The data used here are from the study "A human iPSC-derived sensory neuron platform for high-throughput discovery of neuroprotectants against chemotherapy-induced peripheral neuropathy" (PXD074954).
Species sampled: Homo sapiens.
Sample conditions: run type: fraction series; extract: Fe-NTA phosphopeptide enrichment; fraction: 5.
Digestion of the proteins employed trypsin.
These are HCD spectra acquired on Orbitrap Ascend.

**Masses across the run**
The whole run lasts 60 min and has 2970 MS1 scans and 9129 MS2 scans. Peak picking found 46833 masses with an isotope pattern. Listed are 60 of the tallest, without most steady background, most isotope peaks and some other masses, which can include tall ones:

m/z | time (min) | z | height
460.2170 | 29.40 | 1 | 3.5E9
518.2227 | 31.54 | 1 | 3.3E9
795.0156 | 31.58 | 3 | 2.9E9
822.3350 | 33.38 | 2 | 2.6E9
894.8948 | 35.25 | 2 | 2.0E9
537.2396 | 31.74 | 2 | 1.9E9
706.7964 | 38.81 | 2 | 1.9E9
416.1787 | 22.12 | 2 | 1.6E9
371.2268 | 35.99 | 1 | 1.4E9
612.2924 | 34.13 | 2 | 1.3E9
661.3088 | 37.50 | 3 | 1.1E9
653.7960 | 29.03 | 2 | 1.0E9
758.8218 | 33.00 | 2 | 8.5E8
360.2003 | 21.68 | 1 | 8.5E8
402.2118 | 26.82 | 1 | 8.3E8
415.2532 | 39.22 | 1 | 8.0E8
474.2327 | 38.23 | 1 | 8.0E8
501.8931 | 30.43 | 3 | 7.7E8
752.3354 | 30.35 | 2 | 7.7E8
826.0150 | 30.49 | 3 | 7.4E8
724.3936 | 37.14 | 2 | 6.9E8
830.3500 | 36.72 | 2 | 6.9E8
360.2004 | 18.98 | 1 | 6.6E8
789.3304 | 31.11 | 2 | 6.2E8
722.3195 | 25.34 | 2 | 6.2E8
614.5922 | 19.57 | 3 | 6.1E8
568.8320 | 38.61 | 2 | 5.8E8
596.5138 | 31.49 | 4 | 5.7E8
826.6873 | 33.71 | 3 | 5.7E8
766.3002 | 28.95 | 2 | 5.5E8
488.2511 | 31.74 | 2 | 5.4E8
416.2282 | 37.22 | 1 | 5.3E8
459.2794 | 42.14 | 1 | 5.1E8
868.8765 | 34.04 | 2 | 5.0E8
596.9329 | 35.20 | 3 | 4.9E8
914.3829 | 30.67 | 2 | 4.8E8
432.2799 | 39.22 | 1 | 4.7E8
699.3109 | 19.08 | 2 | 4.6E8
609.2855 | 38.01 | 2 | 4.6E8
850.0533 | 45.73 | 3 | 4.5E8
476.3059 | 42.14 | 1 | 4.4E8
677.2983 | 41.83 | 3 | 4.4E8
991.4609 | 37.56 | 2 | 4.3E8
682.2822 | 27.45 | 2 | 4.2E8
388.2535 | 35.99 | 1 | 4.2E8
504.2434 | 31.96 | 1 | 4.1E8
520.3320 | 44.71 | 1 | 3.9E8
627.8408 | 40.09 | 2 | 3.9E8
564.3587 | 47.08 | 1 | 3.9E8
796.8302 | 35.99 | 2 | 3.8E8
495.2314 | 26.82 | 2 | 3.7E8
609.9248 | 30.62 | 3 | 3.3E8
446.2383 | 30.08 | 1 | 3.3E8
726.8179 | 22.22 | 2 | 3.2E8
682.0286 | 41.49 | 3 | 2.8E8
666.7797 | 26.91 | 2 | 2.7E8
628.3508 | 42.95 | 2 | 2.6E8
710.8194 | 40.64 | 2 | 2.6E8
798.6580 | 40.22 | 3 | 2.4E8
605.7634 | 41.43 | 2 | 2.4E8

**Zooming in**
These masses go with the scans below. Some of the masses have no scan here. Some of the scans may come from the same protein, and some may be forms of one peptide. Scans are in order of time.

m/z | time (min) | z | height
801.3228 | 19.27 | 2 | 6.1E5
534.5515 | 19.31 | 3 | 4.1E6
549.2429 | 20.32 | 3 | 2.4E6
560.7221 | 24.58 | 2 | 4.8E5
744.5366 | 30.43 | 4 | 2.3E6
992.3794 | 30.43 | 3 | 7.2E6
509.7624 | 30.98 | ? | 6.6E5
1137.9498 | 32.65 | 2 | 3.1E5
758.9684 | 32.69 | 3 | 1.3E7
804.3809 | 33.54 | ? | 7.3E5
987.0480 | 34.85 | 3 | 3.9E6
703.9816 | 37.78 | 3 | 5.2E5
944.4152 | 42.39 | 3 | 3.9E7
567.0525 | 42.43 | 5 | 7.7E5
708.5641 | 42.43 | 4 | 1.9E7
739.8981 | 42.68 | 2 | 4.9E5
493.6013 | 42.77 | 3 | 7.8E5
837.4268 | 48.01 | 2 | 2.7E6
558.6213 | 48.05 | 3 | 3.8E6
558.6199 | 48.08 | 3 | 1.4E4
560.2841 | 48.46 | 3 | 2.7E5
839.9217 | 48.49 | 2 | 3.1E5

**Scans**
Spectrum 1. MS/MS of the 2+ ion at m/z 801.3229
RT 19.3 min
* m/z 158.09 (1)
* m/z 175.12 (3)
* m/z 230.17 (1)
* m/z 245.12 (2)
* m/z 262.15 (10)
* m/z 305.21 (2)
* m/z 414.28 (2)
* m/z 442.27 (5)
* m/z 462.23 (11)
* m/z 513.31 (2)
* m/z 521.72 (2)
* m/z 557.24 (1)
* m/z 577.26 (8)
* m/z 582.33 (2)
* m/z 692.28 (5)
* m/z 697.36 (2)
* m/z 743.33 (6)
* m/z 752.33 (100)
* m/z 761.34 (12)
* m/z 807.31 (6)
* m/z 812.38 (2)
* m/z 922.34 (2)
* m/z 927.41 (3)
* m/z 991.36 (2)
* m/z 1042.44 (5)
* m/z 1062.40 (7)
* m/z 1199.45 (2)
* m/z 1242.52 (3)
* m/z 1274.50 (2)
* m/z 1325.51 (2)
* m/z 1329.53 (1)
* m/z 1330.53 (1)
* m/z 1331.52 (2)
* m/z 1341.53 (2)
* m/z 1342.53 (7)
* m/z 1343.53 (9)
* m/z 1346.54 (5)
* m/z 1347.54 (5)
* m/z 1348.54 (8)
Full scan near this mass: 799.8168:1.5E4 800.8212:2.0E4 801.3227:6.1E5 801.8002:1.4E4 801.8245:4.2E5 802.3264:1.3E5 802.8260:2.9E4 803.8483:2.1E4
Annotation:
mz,ion
752.33,prec-H3PO4++
462.23,y4
262.15,y2
577.26,y5
1062.40,y10-H3PO4
807.31,y7
442.27,b1
1042.44,b7-H3PO4
692.28,y6
1242.52,b9-H3PO4
927.41,b6-H3PO4
175.12,y1
414.28,a1
697.36,b4-H3PO4
991.36,y9-H3PO4
812.38,b5-H3PO4
922.34,y8
513.31,b2
521.72,b7-H3PO4++
305.21,intact tag
245.12,y2-NH3
582.33,b3-H3PO4
158.09,y1-NH3
557.24,b8-H3PO4++
Ranked matches: {"[+304.2071]-HAS[+79.9663]DDDDAESR": "99%"}
Protein: INO80 complex subunit D (INO80D, Q53TQ3)

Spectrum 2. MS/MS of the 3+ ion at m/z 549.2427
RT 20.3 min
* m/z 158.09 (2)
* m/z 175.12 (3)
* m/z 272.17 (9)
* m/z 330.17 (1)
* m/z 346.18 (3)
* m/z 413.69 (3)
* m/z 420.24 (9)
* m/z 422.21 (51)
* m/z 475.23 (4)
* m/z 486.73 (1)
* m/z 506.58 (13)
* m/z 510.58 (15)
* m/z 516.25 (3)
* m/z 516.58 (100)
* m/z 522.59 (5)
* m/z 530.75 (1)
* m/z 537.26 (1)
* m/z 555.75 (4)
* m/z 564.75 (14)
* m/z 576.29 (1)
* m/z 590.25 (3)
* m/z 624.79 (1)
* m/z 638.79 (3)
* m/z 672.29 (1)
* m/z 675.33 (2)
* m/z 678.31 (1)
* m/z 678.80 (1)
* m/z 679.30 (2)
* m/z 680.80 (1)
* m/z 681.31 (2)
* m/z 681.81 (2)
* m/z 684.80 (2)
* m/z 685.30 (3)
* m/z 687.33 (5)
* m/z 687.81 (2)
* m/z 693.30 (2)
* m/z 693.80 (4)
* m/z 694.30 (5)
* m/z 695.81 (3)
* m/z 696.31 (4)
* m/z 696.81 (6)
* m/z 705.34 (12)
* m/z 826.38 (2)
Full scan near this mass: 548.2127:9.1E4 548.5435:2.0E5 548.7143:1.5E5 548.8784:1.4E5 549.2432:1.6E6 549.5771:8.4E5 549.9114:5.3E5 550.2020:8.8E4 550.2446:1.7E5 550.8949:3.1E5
Annotation:
mz,ion
516.58,prec-H3PO4+++
422.21,y8++
564.75,y11-H3PO4++
705.34,b4-H3PO4
420.24,b1
475.23,y5
175.12,y1
346.18,y4
590.25,y6
413.69,y8-NH3++
826.38,y8-NH3
158.09,y1-NH3
576.29,b3-H3PO4
537.26,b7-H3PO4++
486.73,y9++
Ranked matches: {"[+304.2071]-DSS[+79.9663]EPRDEGGGR": "55%", "[+304.2071]-DS[+79.9663]SEPRDEGGGR": "40%"}
Protein: CXXC-type zinc finger protein 1 (CXXC1, Q9P0U4)

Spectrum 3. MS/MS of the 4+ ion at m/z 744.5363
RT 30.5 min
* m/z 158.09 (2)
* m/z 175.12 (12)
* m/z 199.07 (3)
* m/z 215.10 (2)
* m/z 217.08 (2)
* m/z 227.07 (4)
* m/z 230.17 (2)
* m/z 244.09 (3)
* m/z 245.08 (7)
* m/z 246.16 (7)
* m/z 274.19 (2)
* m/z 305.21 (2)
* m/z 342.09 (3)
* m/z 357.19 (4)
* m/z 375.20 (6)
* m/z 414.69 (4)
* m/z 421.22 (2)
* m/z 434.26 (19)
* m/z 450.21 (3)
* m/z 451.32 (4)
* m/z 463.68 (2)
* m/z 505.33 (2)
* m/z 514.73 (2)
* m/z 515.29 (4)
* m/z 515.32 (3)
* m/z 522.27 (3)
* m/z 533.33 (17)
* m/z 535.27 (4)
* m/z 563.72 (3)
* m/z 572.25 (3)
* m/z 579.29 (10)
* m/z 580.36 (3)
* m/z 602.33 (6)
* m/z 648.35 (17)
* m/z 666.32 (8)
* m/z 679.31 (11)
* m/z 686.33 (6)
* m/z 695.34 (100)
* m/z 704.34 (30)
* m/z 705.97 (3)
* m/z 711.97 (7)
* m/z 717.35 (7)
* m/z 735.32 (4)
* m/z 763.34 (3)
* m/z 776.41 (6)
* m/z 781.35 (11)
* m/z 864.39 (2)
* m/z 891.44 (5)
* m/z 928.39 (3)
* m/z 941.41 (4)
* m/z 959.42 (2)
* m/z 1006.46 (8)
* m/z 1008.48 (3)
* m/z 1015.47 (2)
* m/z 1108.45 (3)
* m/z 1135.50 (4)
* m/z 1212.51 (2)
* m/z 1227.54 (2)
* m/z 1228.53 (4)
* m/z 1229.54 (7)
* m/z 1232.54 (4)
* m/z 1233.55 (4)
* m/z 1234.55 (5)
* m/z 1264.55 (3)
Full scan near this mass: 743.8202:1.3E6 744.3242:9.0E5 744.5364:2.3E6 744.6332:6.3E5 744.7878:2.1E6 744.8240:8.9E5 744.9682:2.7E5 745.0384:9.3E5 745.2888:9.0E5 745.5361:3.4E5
Annotation:
mz,ion
434.26,b1
648.35,b3
533.33,b2
175.12,y1
781.35,y7
579.29,y5
666.32,y6
1006.46,b6
717.35,y7-CH4SO
776.41,b4
602.33,y6-CH4SO
891.44,b5
1135.50,b7
1264.55,b8
515.32,b2-H2O
928.39,y8
1108.45,y10-CH4SO
763.34,y7-H2O
522.27,y4
421.22,y3
505.33,a2
305.21,intact tag
158.09,y1-NH3
274.19,y2
864.39,y8-CH4SO
Ranked matches: {"[+304.2071]-EVDQDDEENS[+79.9663]EEDEM[+15.9949]DSGTM[+15.9949]VR": "99%"}
Protein: Serine/threonine-protein kinase 4 (STK4, Q13043)

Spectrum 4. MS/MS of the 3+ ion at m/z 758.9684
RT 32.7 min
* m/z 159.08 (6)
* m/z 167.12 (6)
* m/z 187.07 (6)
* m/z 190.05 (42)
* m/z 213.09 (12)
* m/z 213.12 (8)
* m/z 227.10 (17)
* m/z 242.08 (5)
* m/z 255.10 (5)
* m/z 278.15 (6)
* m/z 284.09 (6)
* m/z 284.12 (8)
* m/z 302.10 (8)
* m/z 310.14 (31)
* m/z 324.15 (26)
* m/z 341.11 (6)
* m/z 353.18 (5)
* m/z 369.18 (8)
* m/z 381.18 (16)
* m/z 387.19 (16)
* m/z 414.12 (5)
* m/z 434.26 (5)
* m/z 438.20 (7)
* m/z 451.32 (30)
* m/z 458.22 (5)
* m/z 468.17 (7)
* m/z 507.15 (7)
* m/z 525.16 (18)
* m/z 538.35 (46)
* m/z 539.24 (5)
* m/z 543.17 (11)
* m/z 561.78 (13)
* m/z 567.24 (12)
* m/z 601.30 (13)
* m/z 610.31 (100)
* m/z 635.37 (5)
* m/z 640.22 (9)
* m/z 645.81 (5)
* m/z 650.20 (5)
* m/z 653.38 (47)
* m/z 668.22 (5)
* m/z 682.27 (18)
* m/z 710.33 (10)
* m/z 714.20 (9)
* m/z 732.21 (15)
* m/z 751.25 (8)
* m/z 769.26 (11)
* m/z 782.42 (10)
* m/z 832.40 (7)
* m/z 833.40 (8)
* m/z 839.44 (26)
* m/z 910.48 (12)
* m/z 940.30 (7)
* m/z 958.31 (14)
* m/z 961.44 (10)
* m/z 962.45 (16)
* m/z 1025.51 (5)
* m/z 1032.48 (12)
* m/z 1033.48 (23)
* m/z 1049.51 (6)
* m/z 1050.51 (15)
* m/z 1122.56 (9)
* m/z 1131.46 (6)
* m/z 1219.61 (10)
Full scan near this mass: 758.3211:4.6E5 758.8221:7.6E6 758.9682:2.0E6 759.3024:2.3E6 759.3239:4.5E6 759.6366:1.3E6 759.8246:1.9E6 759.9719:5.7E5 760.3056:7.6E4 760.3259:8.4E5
Annotation:
mz,ion
610.31,y9++
653.38,y3
538.35,y2
190.05,b1
310.14,int(PPD)
451.32,y1
324.15,int(PEP)
839.44,y5
227.10,int(PE)
381.18,int(PPDA)
732.21,b7-H3PO4
958.31,b9-H3PO4
601.30,y9-H2O++
561.78,y8++
567.24,int(PPDAGE)
213.09,int(DP)
910.48,y6
782.42,y4
1219.61,y9
1122.56,y8
284.12,int(PDA)
302.10,int(EGD)
438.20,int(PPDAG)
187.07,int(EG)
159.08,int(EG-CO)
284.09,int(EGD-H2O)
1025.51,y7
255.10,b2-CH4SO
635.37,y3-H2O
Ranked matches: {"[+42.0106]-M[+15.9949]EGDGS[+79.9663]DPEPPDAGEDSK[+304.2071]": "99%"}
Protein: CXXC-type zinc finger protein 1 (CXXC1, Q9P0U4)

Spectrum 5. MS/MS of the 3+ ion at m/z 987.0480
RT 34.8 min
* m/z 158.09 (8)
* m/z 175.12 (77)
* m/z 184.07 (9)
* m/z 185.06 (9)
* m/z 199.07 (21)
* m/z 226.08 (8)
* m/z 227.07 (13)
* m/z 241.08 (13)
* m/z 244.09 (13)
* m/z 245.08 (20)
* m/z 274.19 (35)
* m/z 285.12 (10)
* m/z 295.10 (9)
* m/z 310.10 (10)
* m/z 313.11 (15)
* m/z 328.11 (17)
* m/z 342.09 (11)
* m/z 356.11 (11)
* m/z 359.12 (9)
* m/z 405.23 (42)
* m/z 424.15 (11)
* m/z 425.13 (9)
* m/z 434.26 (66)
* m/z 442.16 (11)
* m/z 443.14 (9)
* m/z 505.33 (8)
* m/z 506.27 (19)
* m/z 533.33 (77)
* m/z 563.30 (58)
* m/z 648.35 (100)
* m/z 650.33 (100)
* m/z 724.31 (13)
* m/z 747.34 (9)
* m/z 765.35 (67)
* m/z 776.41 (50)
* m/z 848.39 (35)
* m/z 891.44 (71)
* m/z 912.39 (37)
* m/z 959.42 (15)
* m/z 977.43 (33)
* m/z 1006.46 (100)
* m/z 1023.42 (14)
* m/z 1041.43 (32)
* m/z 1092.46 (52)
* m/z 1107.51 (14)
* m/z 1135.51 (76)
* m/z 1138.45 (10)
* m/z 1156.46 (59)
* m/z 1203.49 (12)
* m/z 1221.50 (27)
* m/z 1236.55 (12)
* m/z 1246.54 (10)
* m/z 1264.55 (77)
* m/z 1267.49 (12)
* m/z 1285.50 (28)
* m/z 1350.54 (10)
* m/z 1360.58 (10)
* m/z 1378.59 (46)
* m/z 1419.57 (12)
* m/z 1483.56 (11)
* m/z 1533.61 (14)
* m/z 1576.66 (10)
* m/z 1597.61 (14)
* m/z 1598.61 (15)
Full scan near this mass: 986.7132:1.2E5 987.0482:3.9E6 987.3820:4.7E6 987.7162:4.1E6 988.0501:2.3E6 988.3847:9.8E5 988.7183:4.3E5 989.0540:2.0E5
Relative to scan 3, this peptide measures about 15.99 Da lighter. Shared peaks include that scan's b3, b4, b5, b6, b7, b8, y1 and y2. Shifted by that mass: that scan's y3 to 405.23, y4 to 506.27, y5 to 563.30, y6 to 650.33, y7 to 765.35.
Annotation:
mz,ion
1006.46,b6
648.35,b3
650.33,y6
175.12,y1
533.33,b2
1264.55,b8
1135.51,b7
891.44,b5
765.35,y7
434.26,b1
1156.46,y10
563.30,y5
1092.46,y10-CH4SO
776.41,b4
1378.59,b9
405.23,y3
912.39,y8
848.39,y8-CH4SO
274.19,y2
977.43,y9-CH4SO
1041.43,y9
1285.50,y11
1221.50,y11-CH4SO
245.08,int(DE)
506.27,y4
1598.61,y14-H3PO4 13C
1597.61,y14-H3PO4
1107.51,a7
1023.42,y9-H2O
227.07,int(DE-H2O)
244.09,int(DQ)
1236.55,a8
1267.49,y11-H2O
1483.56,y13-H3PO4
1246.54,b8-H2O
1576.66,b11-H3PO4
1138.45,y10-H2O
1350.54,y12-CH4SO
1360.58,b9-H2O
747.34,y7-H2O
359.12,int(DQD)
158.09,y1-NH3
505.33,a2
Ranked matches: {"[+304.2071]-EVDQDDEENS[+79.9663]EEDEM[+15.9949]DSGTMVR": "99%"}
Protein: Serine/threonine-protein kinase 4 (STK4, Q13043)

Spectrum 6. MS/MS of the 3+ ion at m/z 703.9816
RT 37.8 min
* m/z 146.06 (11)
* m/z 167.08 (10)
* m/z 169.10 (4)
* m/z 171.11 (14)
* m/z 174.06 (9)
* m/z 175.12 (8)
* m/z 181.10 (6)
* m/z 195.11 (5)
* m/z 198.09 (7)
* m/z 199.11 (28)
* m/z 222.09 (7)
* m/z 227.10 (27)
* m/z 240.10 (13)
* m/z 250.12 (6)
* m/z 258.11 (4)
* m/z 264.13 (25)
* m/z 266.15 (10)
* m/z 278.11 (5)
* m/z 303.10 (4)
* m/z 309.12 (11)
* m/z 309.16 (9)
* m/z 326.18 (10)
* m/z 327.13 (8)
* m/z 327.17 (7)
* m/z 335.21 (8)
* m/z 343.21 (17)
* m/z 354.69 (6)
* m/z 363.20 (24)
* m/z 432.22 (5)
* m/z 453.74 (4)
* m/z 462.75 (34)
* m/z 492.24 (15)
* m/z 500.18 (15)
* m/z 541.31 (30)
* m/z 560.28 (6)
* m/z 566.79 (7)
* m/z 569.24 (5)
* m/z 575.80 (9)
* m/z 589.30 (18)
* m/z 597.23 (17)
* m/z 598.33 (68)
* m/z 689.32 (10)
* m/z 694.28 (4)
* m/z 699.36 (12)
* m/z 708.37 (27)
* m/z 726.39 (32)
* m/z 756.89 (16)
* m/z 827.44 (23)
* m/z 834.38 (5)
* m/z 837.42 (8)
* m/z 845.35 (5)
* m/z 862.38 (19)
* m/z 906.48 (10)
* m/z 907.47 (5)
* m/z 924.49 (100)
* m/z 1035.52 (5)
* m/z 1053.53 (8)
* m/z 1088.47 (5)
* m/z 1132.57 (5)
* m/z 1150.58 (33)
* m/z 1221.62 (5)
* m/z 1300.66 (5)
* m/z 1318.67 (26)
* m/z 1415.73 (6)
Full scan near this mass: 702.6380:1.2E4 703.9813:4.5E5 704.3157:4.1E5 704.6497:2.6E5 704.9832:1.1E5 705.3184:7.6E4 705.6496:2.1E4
Annotation:
mz,ion
924.49,y9
598.33,y6
462.75,y9++
1150.58,y11
726.39,y7
541.31,y5
199.11,int(PT)
227.10,int(PE)
708.37,y14++
1318.67,y13
363.20,int(PPPA)
827.44,y8
862.38,b8-H3PO4
589.30,int(PPPAPE)
597.23,b5-H3PO4
343.21,y3
756.89,y15++
492.24,int(PPAPE)
500.18,b4-H3PO4
171.11,int(PT-CO)
240.10,int(EQ-H2O)
699.36,y14-H2O++
146.06,a1
906.48,y9-H2O
326.18,y3-NH3
266.15,int(PPA)
174.06,b1
575.80,y11++
309.16,int(PTQ-H2O)
1053.53,y10
175.12,y1
566.79,y11-H2O++
327.17,int(PTQ)
1415.73,y14
181.10,int(PT-H2O)
354.69,y7-H2O++
1300.66,y13-H2O
195.11,int(PP)
1035.52,y10-H2O
907.47,y9-NH3
1132.57,y11-H2O
1088.47,b10-H3PO4
1221.62,y12
453.74,y9-H2O++
694.28,b6-H3PO4
258.11,int(EQ)
303.10,b2
169.10,int(PA)
Ranked matches: {"[+42.0106]-MEQS[+79.9663]PPPAPEPTQGPTPAR": "99%"}
Protein: Tetratricopeptide repeat protein 28 (TTC28, Q96AY4)

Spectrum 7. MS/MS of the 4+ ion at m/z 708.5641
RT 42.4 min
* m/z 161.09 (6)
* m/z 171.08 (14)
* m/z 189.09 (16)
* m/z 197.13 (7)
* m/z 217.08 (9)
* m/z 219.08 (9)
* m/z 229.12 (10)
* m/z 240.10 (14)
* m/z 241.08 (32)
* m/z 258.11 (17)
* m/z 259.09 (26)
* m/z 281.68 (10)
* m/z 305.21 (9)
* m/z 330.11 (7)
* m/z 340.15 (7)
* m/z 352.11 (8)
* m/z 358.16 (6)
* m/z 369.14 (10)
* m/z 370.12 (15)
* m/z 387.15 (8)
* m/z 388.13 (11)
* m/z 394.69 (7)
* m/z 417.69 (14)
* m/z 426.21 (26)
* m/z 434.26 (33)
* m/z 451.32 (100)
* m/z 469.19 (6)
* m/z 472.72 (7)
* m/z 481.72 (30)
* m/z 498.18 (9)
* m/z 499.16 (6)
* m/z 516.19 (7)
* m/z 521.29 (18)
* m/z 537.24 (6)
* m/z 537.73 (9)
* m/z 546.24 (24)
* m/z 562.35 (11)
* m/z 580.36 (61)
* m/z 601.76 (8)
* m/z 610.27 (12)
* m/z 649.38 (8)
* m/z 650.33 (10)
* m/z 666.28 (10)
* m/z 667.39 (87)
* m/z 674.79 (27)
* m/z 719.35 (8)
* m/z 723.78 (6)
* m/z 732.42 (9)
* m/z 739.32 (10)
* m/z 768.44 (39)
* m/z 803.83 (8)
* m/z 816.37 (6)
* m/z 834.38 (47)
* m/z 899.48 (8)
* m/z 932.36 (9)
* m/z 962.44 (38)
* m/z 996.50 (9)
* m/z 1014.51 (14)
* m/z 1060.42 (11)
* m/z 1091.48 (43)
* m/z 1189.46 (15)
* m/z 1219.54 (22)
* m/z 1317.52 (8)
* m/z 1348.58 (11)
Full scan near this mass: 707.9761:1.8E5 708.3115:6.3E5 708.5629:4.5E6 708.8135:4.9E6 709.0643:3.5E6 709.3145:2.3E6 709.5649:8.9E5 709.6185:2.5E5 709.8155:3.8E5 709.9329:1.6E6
Annotation:
mz,ion
451.32,y1
667.39,y3
580.36,y2
834.38,b5-H3PO4
1091.48,b7-H3PO4
768.44,y4
962.44,b6-H3PO4
434.26,b1
241.08,int(EE-H2O)
259.09,int(EE)
1219.54,b8-H3PO4
521.29,b2
258.11,int(QE)
189.09,int(TS)
1189.46,b7
370.12,int(EEE-H2O)
240.10,int(QE-H2O)
171.08,int(TS-H2O)
1014.51,y6
1060.42,b6
562.35,y2-H2O
388.13,int(EEE)
1348.58,b9-H3PO4
229.12,int(ID)
650.33,b3
369.14,int(EQE-H2O)
281.68,y2-H2O++
932.36,b5
217.08,int(SE)
305.21,intact tag
996.50,y6-H2O
899.48,y5
1317.52,b8
719.35,b4-H3PO4
387.15,int(EQE)
649.38,y3-H2O
340.15,int(EID-H2O)
516.19,int(EQEE)
161.09,int(TS-CO)
358.16,int(EID)
Ranked matches: {"[+304.2071]-ESES[+79.9663]DQEQEEEIDMTSEK[+304.2071]": "99%"}
Protein: Ankyrin-2 (ANK2, Q01484)

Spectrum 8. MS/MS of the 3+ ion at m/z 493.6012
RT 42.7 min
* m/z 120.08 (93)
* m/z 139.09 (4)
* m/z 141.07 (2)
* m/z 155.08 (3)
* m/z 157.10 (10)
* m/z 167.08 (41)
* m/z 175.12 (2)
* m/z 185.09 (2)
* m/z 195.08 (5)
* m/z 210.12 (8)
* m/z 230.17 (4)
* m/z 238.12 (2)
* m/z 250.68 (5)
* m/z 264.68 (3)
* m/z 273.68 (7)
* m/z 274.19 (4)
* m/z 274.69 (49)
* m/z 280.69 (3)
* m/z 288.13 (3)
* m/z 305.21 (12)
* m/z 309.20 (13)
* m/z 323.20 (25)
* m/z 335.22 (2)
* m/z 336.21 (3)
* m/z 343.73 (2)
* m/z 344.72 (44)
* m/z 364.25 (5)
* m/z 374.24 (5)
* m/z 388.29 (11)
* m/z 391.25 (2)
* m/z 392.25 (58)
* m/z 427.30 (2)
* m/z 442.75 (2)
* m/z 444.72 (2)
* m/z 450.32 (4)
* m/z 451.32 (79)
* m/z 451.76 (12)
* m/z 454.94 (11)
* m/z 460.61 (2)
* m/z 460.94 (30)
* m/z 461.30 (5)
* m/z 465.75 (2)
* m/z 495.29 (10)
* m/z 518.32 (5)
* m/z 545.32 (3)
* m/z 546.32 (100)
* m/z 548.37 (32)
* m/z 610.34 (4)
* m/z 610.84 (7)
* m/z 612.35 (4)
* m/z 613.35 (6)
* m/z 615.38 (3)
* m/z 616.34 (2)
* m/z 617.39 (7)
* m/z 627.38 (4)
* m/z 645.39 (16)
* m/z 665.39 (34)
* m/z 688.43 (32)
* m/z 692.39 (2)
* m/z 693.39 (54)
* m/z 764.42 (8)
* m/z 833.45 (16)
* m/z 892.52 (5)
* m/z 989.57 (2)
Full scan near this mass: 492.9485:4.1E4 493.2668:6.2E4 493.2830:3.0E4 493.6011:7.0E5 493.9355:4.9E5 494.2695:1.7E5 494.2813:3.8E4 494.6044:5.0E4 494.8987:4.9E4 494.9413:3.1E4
Annotation:
mz,ion
546.32,b3
120.08,imm. F
451.32,y1
392.25,b1
693.39,b4
274.69,y2++
344.72,y4-H3PO4++
665.39,a4
548.37,y2
688.43,y4-H3PO4
460.94,prec-H3PO4+++
833.45,b6-H3PO4
309.20,y3-H3PO4++
305.21,intact tag
495.29,y7-H3PO4++
764.42,b5
617.39,y3-H3PO4
364.25,a1
461.30,a2
892.52,y6-H3PO4
518.32,a3
155.08,int(PG)
989.57,y7-H3PO4
Ranked matches: {"[+304.2071]-SPGFAS[+79.9663]PK[+304.2071]": "99%"}
Protein: Nuclear pore complex protein Nup153 (NUP153, P49790)

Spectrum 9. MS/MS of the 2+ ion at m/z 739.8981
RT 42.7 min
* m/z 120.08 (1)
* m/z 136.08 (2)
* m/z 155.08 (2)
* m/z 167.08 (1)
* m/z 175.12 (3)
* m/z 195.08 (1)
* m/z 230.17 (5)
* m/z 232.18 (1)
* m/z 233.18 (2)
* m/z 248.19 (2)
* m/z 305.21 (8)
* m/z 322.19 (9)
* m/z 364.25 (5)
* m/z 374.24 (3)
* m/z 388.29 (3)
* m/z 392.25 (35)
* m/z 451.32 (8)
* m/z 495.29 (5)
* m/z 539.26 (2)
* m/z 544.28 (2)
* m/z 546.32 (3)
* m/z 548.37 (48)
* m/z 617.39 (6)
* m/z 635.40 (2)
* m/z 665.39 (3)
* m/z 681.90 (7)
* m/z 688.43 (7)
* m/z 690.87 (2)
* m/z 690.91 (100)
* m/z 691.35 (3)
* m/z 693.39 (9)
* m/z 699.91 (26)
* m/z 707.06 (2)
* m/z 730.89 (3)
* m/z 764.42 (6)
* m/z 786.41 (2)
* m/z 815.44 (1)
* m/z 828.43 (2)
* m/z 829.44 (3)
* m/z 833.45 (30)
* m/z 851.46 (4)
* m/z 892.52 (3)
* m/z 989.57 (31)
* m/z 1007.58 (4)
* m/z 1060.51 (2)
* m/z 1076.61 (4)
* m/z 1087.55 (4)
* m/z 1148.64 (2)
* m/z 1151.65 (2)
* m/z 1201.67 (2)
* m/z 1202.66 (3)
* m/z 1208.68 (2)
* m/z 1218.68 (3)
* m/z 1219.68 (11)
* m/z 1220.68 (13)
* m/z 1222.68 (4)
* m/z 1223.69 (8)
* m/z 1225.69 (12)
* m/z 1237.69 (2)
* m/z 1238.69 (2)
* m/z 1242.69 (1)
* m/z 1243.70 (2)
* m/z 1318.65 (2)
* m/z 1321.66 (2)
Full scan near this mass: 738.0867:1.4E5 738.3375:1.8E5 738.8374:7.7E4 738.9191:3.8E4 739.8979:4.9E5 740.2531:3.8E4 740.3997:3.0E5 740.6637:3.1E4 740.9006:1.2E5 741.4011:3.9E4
Same neutral mass as scan 8, at another charge and at about the same time. Shared peaks include scan 8's b1, b3, b4, b5, y1 and y2.
Annotation:
mz,ion
690.91,prec-H3PO4++
548.37,y2
392.25,b1
989.57,y7-H3PO4
833.45,b6-H3PO4
693.39,b4
305.21,intact tag
451.32,y1
688.43,y4-H3PO4
617.39,y3-H3PO4
764.42,b5
364.25,a1
495.29,y7-H3PO4++
1087.55,y7
665.39,a4
730.89,prec-H2O++
546.32,b3
892.52,y6-H3PO4
155.08,int(PG)
786.41,y4
544.28,y7++
120.08,imm. F
Ranked matches: {"[+304.2071]-SPGFAS[+79.9663]PK[+304.2071]": "99%"}
Protein: Nuclear pore complex protein Nup153 (NUP153, P49790)

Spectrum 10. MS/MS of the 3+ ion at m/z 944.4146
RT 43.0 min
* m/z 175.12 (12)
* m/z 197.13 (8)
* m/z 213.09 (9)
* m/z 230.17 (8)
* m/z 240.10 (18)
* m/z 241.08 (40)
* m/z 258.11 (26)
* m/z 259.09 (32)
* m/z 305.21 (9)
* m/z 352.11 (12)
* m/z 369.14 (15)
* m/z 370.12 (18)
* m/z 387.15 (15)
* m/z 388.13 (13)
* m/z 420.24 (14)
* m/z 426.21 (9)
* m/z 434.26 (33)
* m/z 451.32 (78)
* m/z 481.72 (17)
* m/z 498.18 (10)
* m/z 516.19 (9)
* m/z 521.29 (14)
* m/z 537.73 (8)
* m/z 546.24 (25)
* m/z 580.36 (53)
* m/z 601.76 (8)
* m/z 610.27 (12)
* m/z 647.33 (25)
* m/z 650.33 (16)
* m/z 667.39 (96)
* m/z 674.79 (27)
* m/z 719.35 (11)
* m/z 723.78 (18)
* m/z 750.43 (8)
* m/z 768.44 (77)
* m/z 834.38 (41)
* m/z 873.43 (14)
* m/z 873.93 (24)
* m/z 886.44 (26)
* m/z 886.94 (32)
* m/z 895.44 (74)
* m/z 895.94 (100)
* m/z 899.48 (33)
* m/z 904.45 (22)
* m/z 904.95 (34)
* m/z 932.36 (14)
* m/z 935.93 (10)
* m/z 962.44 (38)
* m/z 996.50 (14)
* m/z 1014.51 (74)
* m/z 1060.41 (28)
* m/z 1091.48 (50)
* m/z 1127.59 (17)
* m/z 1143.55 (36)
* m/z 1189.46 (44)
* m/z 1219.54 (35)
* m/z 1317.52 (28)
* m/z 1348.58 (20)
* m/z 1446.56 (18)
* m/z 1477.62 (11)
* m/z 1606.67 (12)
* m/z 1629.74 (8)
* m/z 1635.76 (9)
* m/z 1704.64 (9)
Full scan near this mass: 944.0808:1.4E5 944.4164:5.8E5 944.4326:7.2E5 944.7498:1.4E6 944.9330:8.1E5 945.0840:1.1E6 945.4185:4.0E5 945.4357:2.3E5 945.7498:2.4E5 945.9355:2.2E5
The same neutral mass as scan 7, at another charge. Shared peaks include that scan's b7, b8, y1, y2, y3, y4, y5 and y6.
Annotation:
mz,ion
667.39,y3
451.32,y1
768.44,y4
1014.51,y6
580.36,y2
1091.48,b7-H3PO4
1189.46,b7
834.38,b5-H3PO4
241.08,int(EE-H2O)
962.44,b6-H3PO4
1219.54,b8-H3PO4
899.48,y5
434.26,b1
259.09,int(EE)
1317.52,b8
1060.41,b6
258.11,int(QE)
1348.58,b9-H3PO4
370.12,int(EEE-H2O)
240.10,int(QE-H2O)
1446.56,b9
1127.59,y7
650.33,b3
369.14,int(EQE-H2O)
387.15,int(EQE)
932.36,b5
996.50,y6-H2O
521.29,b2
388.13,int(EEE)
1606.67,b11-H3PO4
719.35,b4-H3PO4
1477.62,b10-H3PO4
305.21,intact tag
1704.64,b11
516.19,int(EQEE)
750.43,y4-H2O
Ranked matches: {"[+304.2071]-ESES[+79.9663]DQEQEEEIDMTSEK[+304.2071]": "99%"}
Protein: Ankyrin-2 (ANK2, Q01484)

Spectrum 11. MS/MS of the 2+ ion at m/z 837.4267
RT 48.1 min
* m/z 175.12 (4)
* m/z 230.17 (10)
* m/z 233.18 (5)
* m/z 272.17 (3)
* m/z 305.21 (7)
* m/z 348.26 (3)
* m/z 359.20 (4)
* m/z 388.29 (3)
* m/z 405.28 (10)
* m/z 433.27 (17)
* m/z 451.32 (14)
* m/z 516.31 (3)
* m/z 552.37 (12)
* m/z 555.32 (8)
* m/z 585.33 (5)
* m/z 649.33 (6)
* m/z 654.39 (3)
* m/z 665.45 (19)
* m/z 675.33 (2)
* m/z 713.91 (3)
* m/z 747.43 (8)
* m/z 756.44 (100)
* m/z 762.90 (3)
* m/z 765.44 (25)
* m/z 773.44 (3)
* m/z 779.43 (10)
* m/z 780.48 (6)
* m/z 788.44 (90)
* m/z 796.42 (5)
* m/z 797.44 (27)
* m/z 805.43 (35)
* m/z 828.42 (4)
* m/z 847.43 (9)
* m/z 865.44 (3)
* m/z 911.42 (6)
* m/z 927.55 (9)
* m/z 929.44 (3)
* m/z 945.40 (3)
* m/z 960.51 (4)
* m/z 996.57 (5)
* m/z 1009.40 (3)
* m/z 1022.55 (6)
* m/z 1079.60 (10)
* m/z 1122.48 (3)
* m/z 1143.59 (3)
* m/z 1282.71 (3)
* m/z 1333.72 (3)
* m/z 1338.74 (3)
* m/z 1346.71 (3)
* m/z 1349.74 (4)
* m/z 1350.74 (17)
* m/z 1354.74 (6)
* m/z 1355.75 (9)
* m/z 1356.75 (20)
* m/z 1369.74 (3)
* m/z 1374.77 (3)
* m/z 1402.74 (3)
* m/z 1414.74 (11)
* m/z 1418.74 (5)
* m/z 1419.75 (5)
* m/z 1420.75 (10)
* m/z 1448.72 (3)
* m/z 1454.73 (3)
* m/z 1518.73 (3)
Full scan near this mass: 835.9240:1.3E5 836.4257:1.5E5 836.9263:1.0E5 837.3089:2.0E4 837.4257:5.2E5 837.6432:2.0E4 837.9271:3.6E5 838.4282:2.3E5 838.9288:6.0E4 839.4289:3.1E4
Annotation:
mz,ion
788.44,prec-H3PO4++
805.43,prec-CH4SO++
665.45,y3
433.27,b1
451.32,y1
552.37,y2
405.28,a1
927.55,y5
305.21,intact tag
649.33,b3-H3PO4
911.42,b5-H3PO4
780.48,y4
996.57,y6-H3PO4
828.42,prec-H2O++
1143.59,y7-H3PO4
1009.40,b5
516.31,b2-CH4SO
945.40,b5-CH4SO
1122.48,b6
Ranked matches: {"[+304.2071]-QM[+15.9949]S[+79.9663]FDLTK[+304.2071]": "99%"}
Protein: Kinase D-interacting substrate of 220 kDa (KIDINS220, Q9ULH0)

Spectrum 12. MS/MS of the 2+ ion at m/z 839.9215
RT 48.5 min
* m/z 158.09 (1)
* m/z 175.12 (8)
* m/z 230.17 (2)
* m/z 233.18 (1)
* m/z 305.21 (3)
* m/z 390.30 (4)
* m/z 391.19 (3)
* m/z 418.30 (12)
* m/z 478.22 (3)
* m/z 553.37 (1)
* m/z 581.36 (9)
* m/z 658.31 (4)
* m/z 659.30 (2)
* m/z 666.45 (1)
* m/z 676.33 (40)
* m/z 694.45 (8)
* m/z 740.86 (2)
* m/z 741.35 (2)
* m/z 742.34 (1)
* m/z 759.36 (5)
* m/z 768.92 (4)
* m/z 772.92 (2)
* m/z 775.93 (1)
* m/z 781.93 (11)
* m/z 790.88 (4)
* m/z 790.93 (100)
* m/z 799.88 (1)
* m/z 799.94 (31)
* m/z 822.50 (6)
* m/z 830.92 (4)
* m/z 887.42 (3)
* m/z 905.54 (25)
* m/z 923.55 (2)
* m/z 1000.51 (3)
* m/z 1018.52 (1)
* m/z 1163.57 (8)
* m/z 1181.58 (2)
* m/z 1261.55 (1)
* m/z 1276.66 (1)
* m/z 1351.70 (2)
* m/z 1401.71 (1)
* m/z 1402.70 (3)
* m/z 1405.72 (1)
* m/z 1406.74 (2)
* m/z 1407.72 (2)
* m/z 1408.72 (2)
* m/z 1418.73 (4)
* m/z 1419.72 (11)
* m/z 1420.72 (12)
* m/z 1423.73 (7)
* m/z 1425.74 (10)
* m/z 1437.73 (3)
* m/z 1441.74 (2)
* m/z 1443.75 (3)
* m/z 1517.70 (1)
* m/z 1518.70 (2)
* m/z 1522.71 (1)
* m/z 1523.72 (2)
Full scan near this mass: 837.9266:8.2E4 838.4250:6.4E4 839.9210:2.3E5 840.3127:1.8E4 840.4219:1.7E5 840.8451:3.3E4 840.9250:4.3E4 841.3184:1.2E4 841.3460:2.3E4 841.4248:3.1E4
Annotation:
mz,ion
790.93,prec-H3PO4++
676.33,y6
905.54,b5-H3PO4
418.30,b1
581.36,b2
175.12,y1
1163.57,y10-H3PO4
694.45,b3
822.50,b4
759.36,y7-H3PO4
658.31,y6-H2O
390.30,a1
830.92,prec-H2O++
1000.51,y9-H3PO4
391.19,y3
478.22,y4
887.42,y8-H3PO4
305.21,intact tag
659.30,y6-NH3
1406.74,b10-H3PO4
1261.55,y10
158.09,y1-NH3
666.45,a3
553.37,a2
Ranked matches: {"[+304.2071]-LYLQT[+79.9663]PTSSER": "99%"}
Protein: Ankyrin-2 (ANK2, Q01484)

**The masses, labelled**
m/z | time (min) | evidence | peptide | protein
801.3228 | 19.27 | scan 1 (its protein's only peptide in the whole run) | [+304.2071]-HAS[+79.9663]DDDDAESR | INO80D (rests on one peptide)
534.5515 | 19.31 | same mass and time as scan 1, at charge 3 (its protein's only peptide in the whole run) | [+304.2071]-HAS[+79.9663]DDDDAESR | INO80D (rests on one peptide)
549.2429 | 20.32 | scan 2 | [+304.2071]-DSS[+79.9663]EPRDEGGGR (site uncertain) | CXXC1
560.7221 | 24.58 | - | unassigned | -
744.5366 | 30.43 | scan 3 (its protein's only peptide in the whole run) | [+304.2071]-EVDQDDEENS[+79.9663]EEDEM[+15.9949]DSGTM[+15.9949]VR | STK4 (rests on one peptide)
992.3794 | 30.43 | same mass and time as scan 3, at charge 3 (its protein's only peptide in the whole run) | [+304.2071]-EVDQDDEENS[+79.9663]EEDEM[+15.9949]DSGTM[+15.9949]VR | STK4 (rests on one peptide)
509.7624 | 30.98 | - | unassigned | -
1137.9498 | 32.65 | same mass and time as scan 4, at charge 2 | [+42.0106]-M[+15.9949]EGDGS[+79.9663]DPEPPDAGEDSK[+304.2071] | CXXC1
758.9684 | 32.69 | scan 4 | [+42.0106]-M[+15.9949]EGDGS[+79.9663]DPEPPDAGEDSK[+304.2071] | CXXC1
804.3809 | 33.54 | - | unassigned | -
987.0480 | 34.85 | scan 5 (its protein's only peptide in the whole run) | [+304.2071]-EVDQDDEENS[+79.9663]EEDEM[+15.9949]DSGTMVR | STK4 (rests on one peptide)
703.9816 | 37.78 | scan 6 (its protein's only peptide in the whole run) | [+42.0106]-MEQS[+79.9663]PPPAPEPTQGPTPAR | TTC28 (rests on one peptide)
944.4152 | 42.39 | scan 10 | [+304.2071]-ESES[+79.9663]DQEQEEEIDMTSEK[+304.2071] | ANK2
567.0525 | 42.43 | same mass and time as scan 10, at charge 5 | [+304.2071]-ESES[+79.9663]DQEQEEEIDMTSEK[+304.2071] | ANK2
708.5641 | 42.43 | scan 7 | [+304.2071]-ESES[+79.9663]DQEQEEEIDMTSEK[+304.2071] | ANK2
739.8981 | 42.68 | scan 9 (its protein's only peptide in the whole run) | [+304.2071]-SPGFAS[+79.9663]PK[+304.2071] | NUP153 (rests on one peptide)
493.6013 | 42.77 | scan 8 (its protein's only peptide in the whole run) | [+304.2071]-SPGFAS[+79.9663]PK[+304.2071] | NUP153 (rests on one peptide)
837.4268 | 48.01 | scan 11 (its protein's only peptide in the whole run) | [+304.2071]-QM[+15.9949]S[+79.9663]FDLTK[+304.2071] | KIDINS220 (rests on one peptide)
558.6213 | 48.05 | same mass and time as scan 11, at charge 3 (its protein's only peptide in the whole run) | [+304.2071]-QM[+15.9949]S[+79.9663]FDLTK[+304.2071] | KIDINS220 (rests on one peptide)
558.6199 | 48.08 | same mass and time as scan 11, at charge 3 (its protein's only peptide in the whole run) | [+304.2071]-QM[+15.9949]S[+79.9663]FDLTK[+304.2071] | KIDINS220 (rests on one peptide)
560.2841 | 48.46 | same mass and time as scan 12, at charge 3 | [+304.2071]-LYLQT[+79.9663]PTSSER | ANK2
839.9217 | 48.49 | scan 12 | [+304.2071]-LYLQT[+79.9663]PTSSER | ANK2

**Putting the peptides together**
- Scans 2 and 4: 2 peptides of CXXC-type zinc finger protein 1 (CXXC1, Q9P0U4). These scans cover residues 1-18 and 98-109 of its 656 residues.
- Scans 7, 10 and 12: 2 peptides of Ankyrin-2 (ANK2, Q01484). These scans cover residues 1458-1475 and 3810-3820 of its 3957 residues.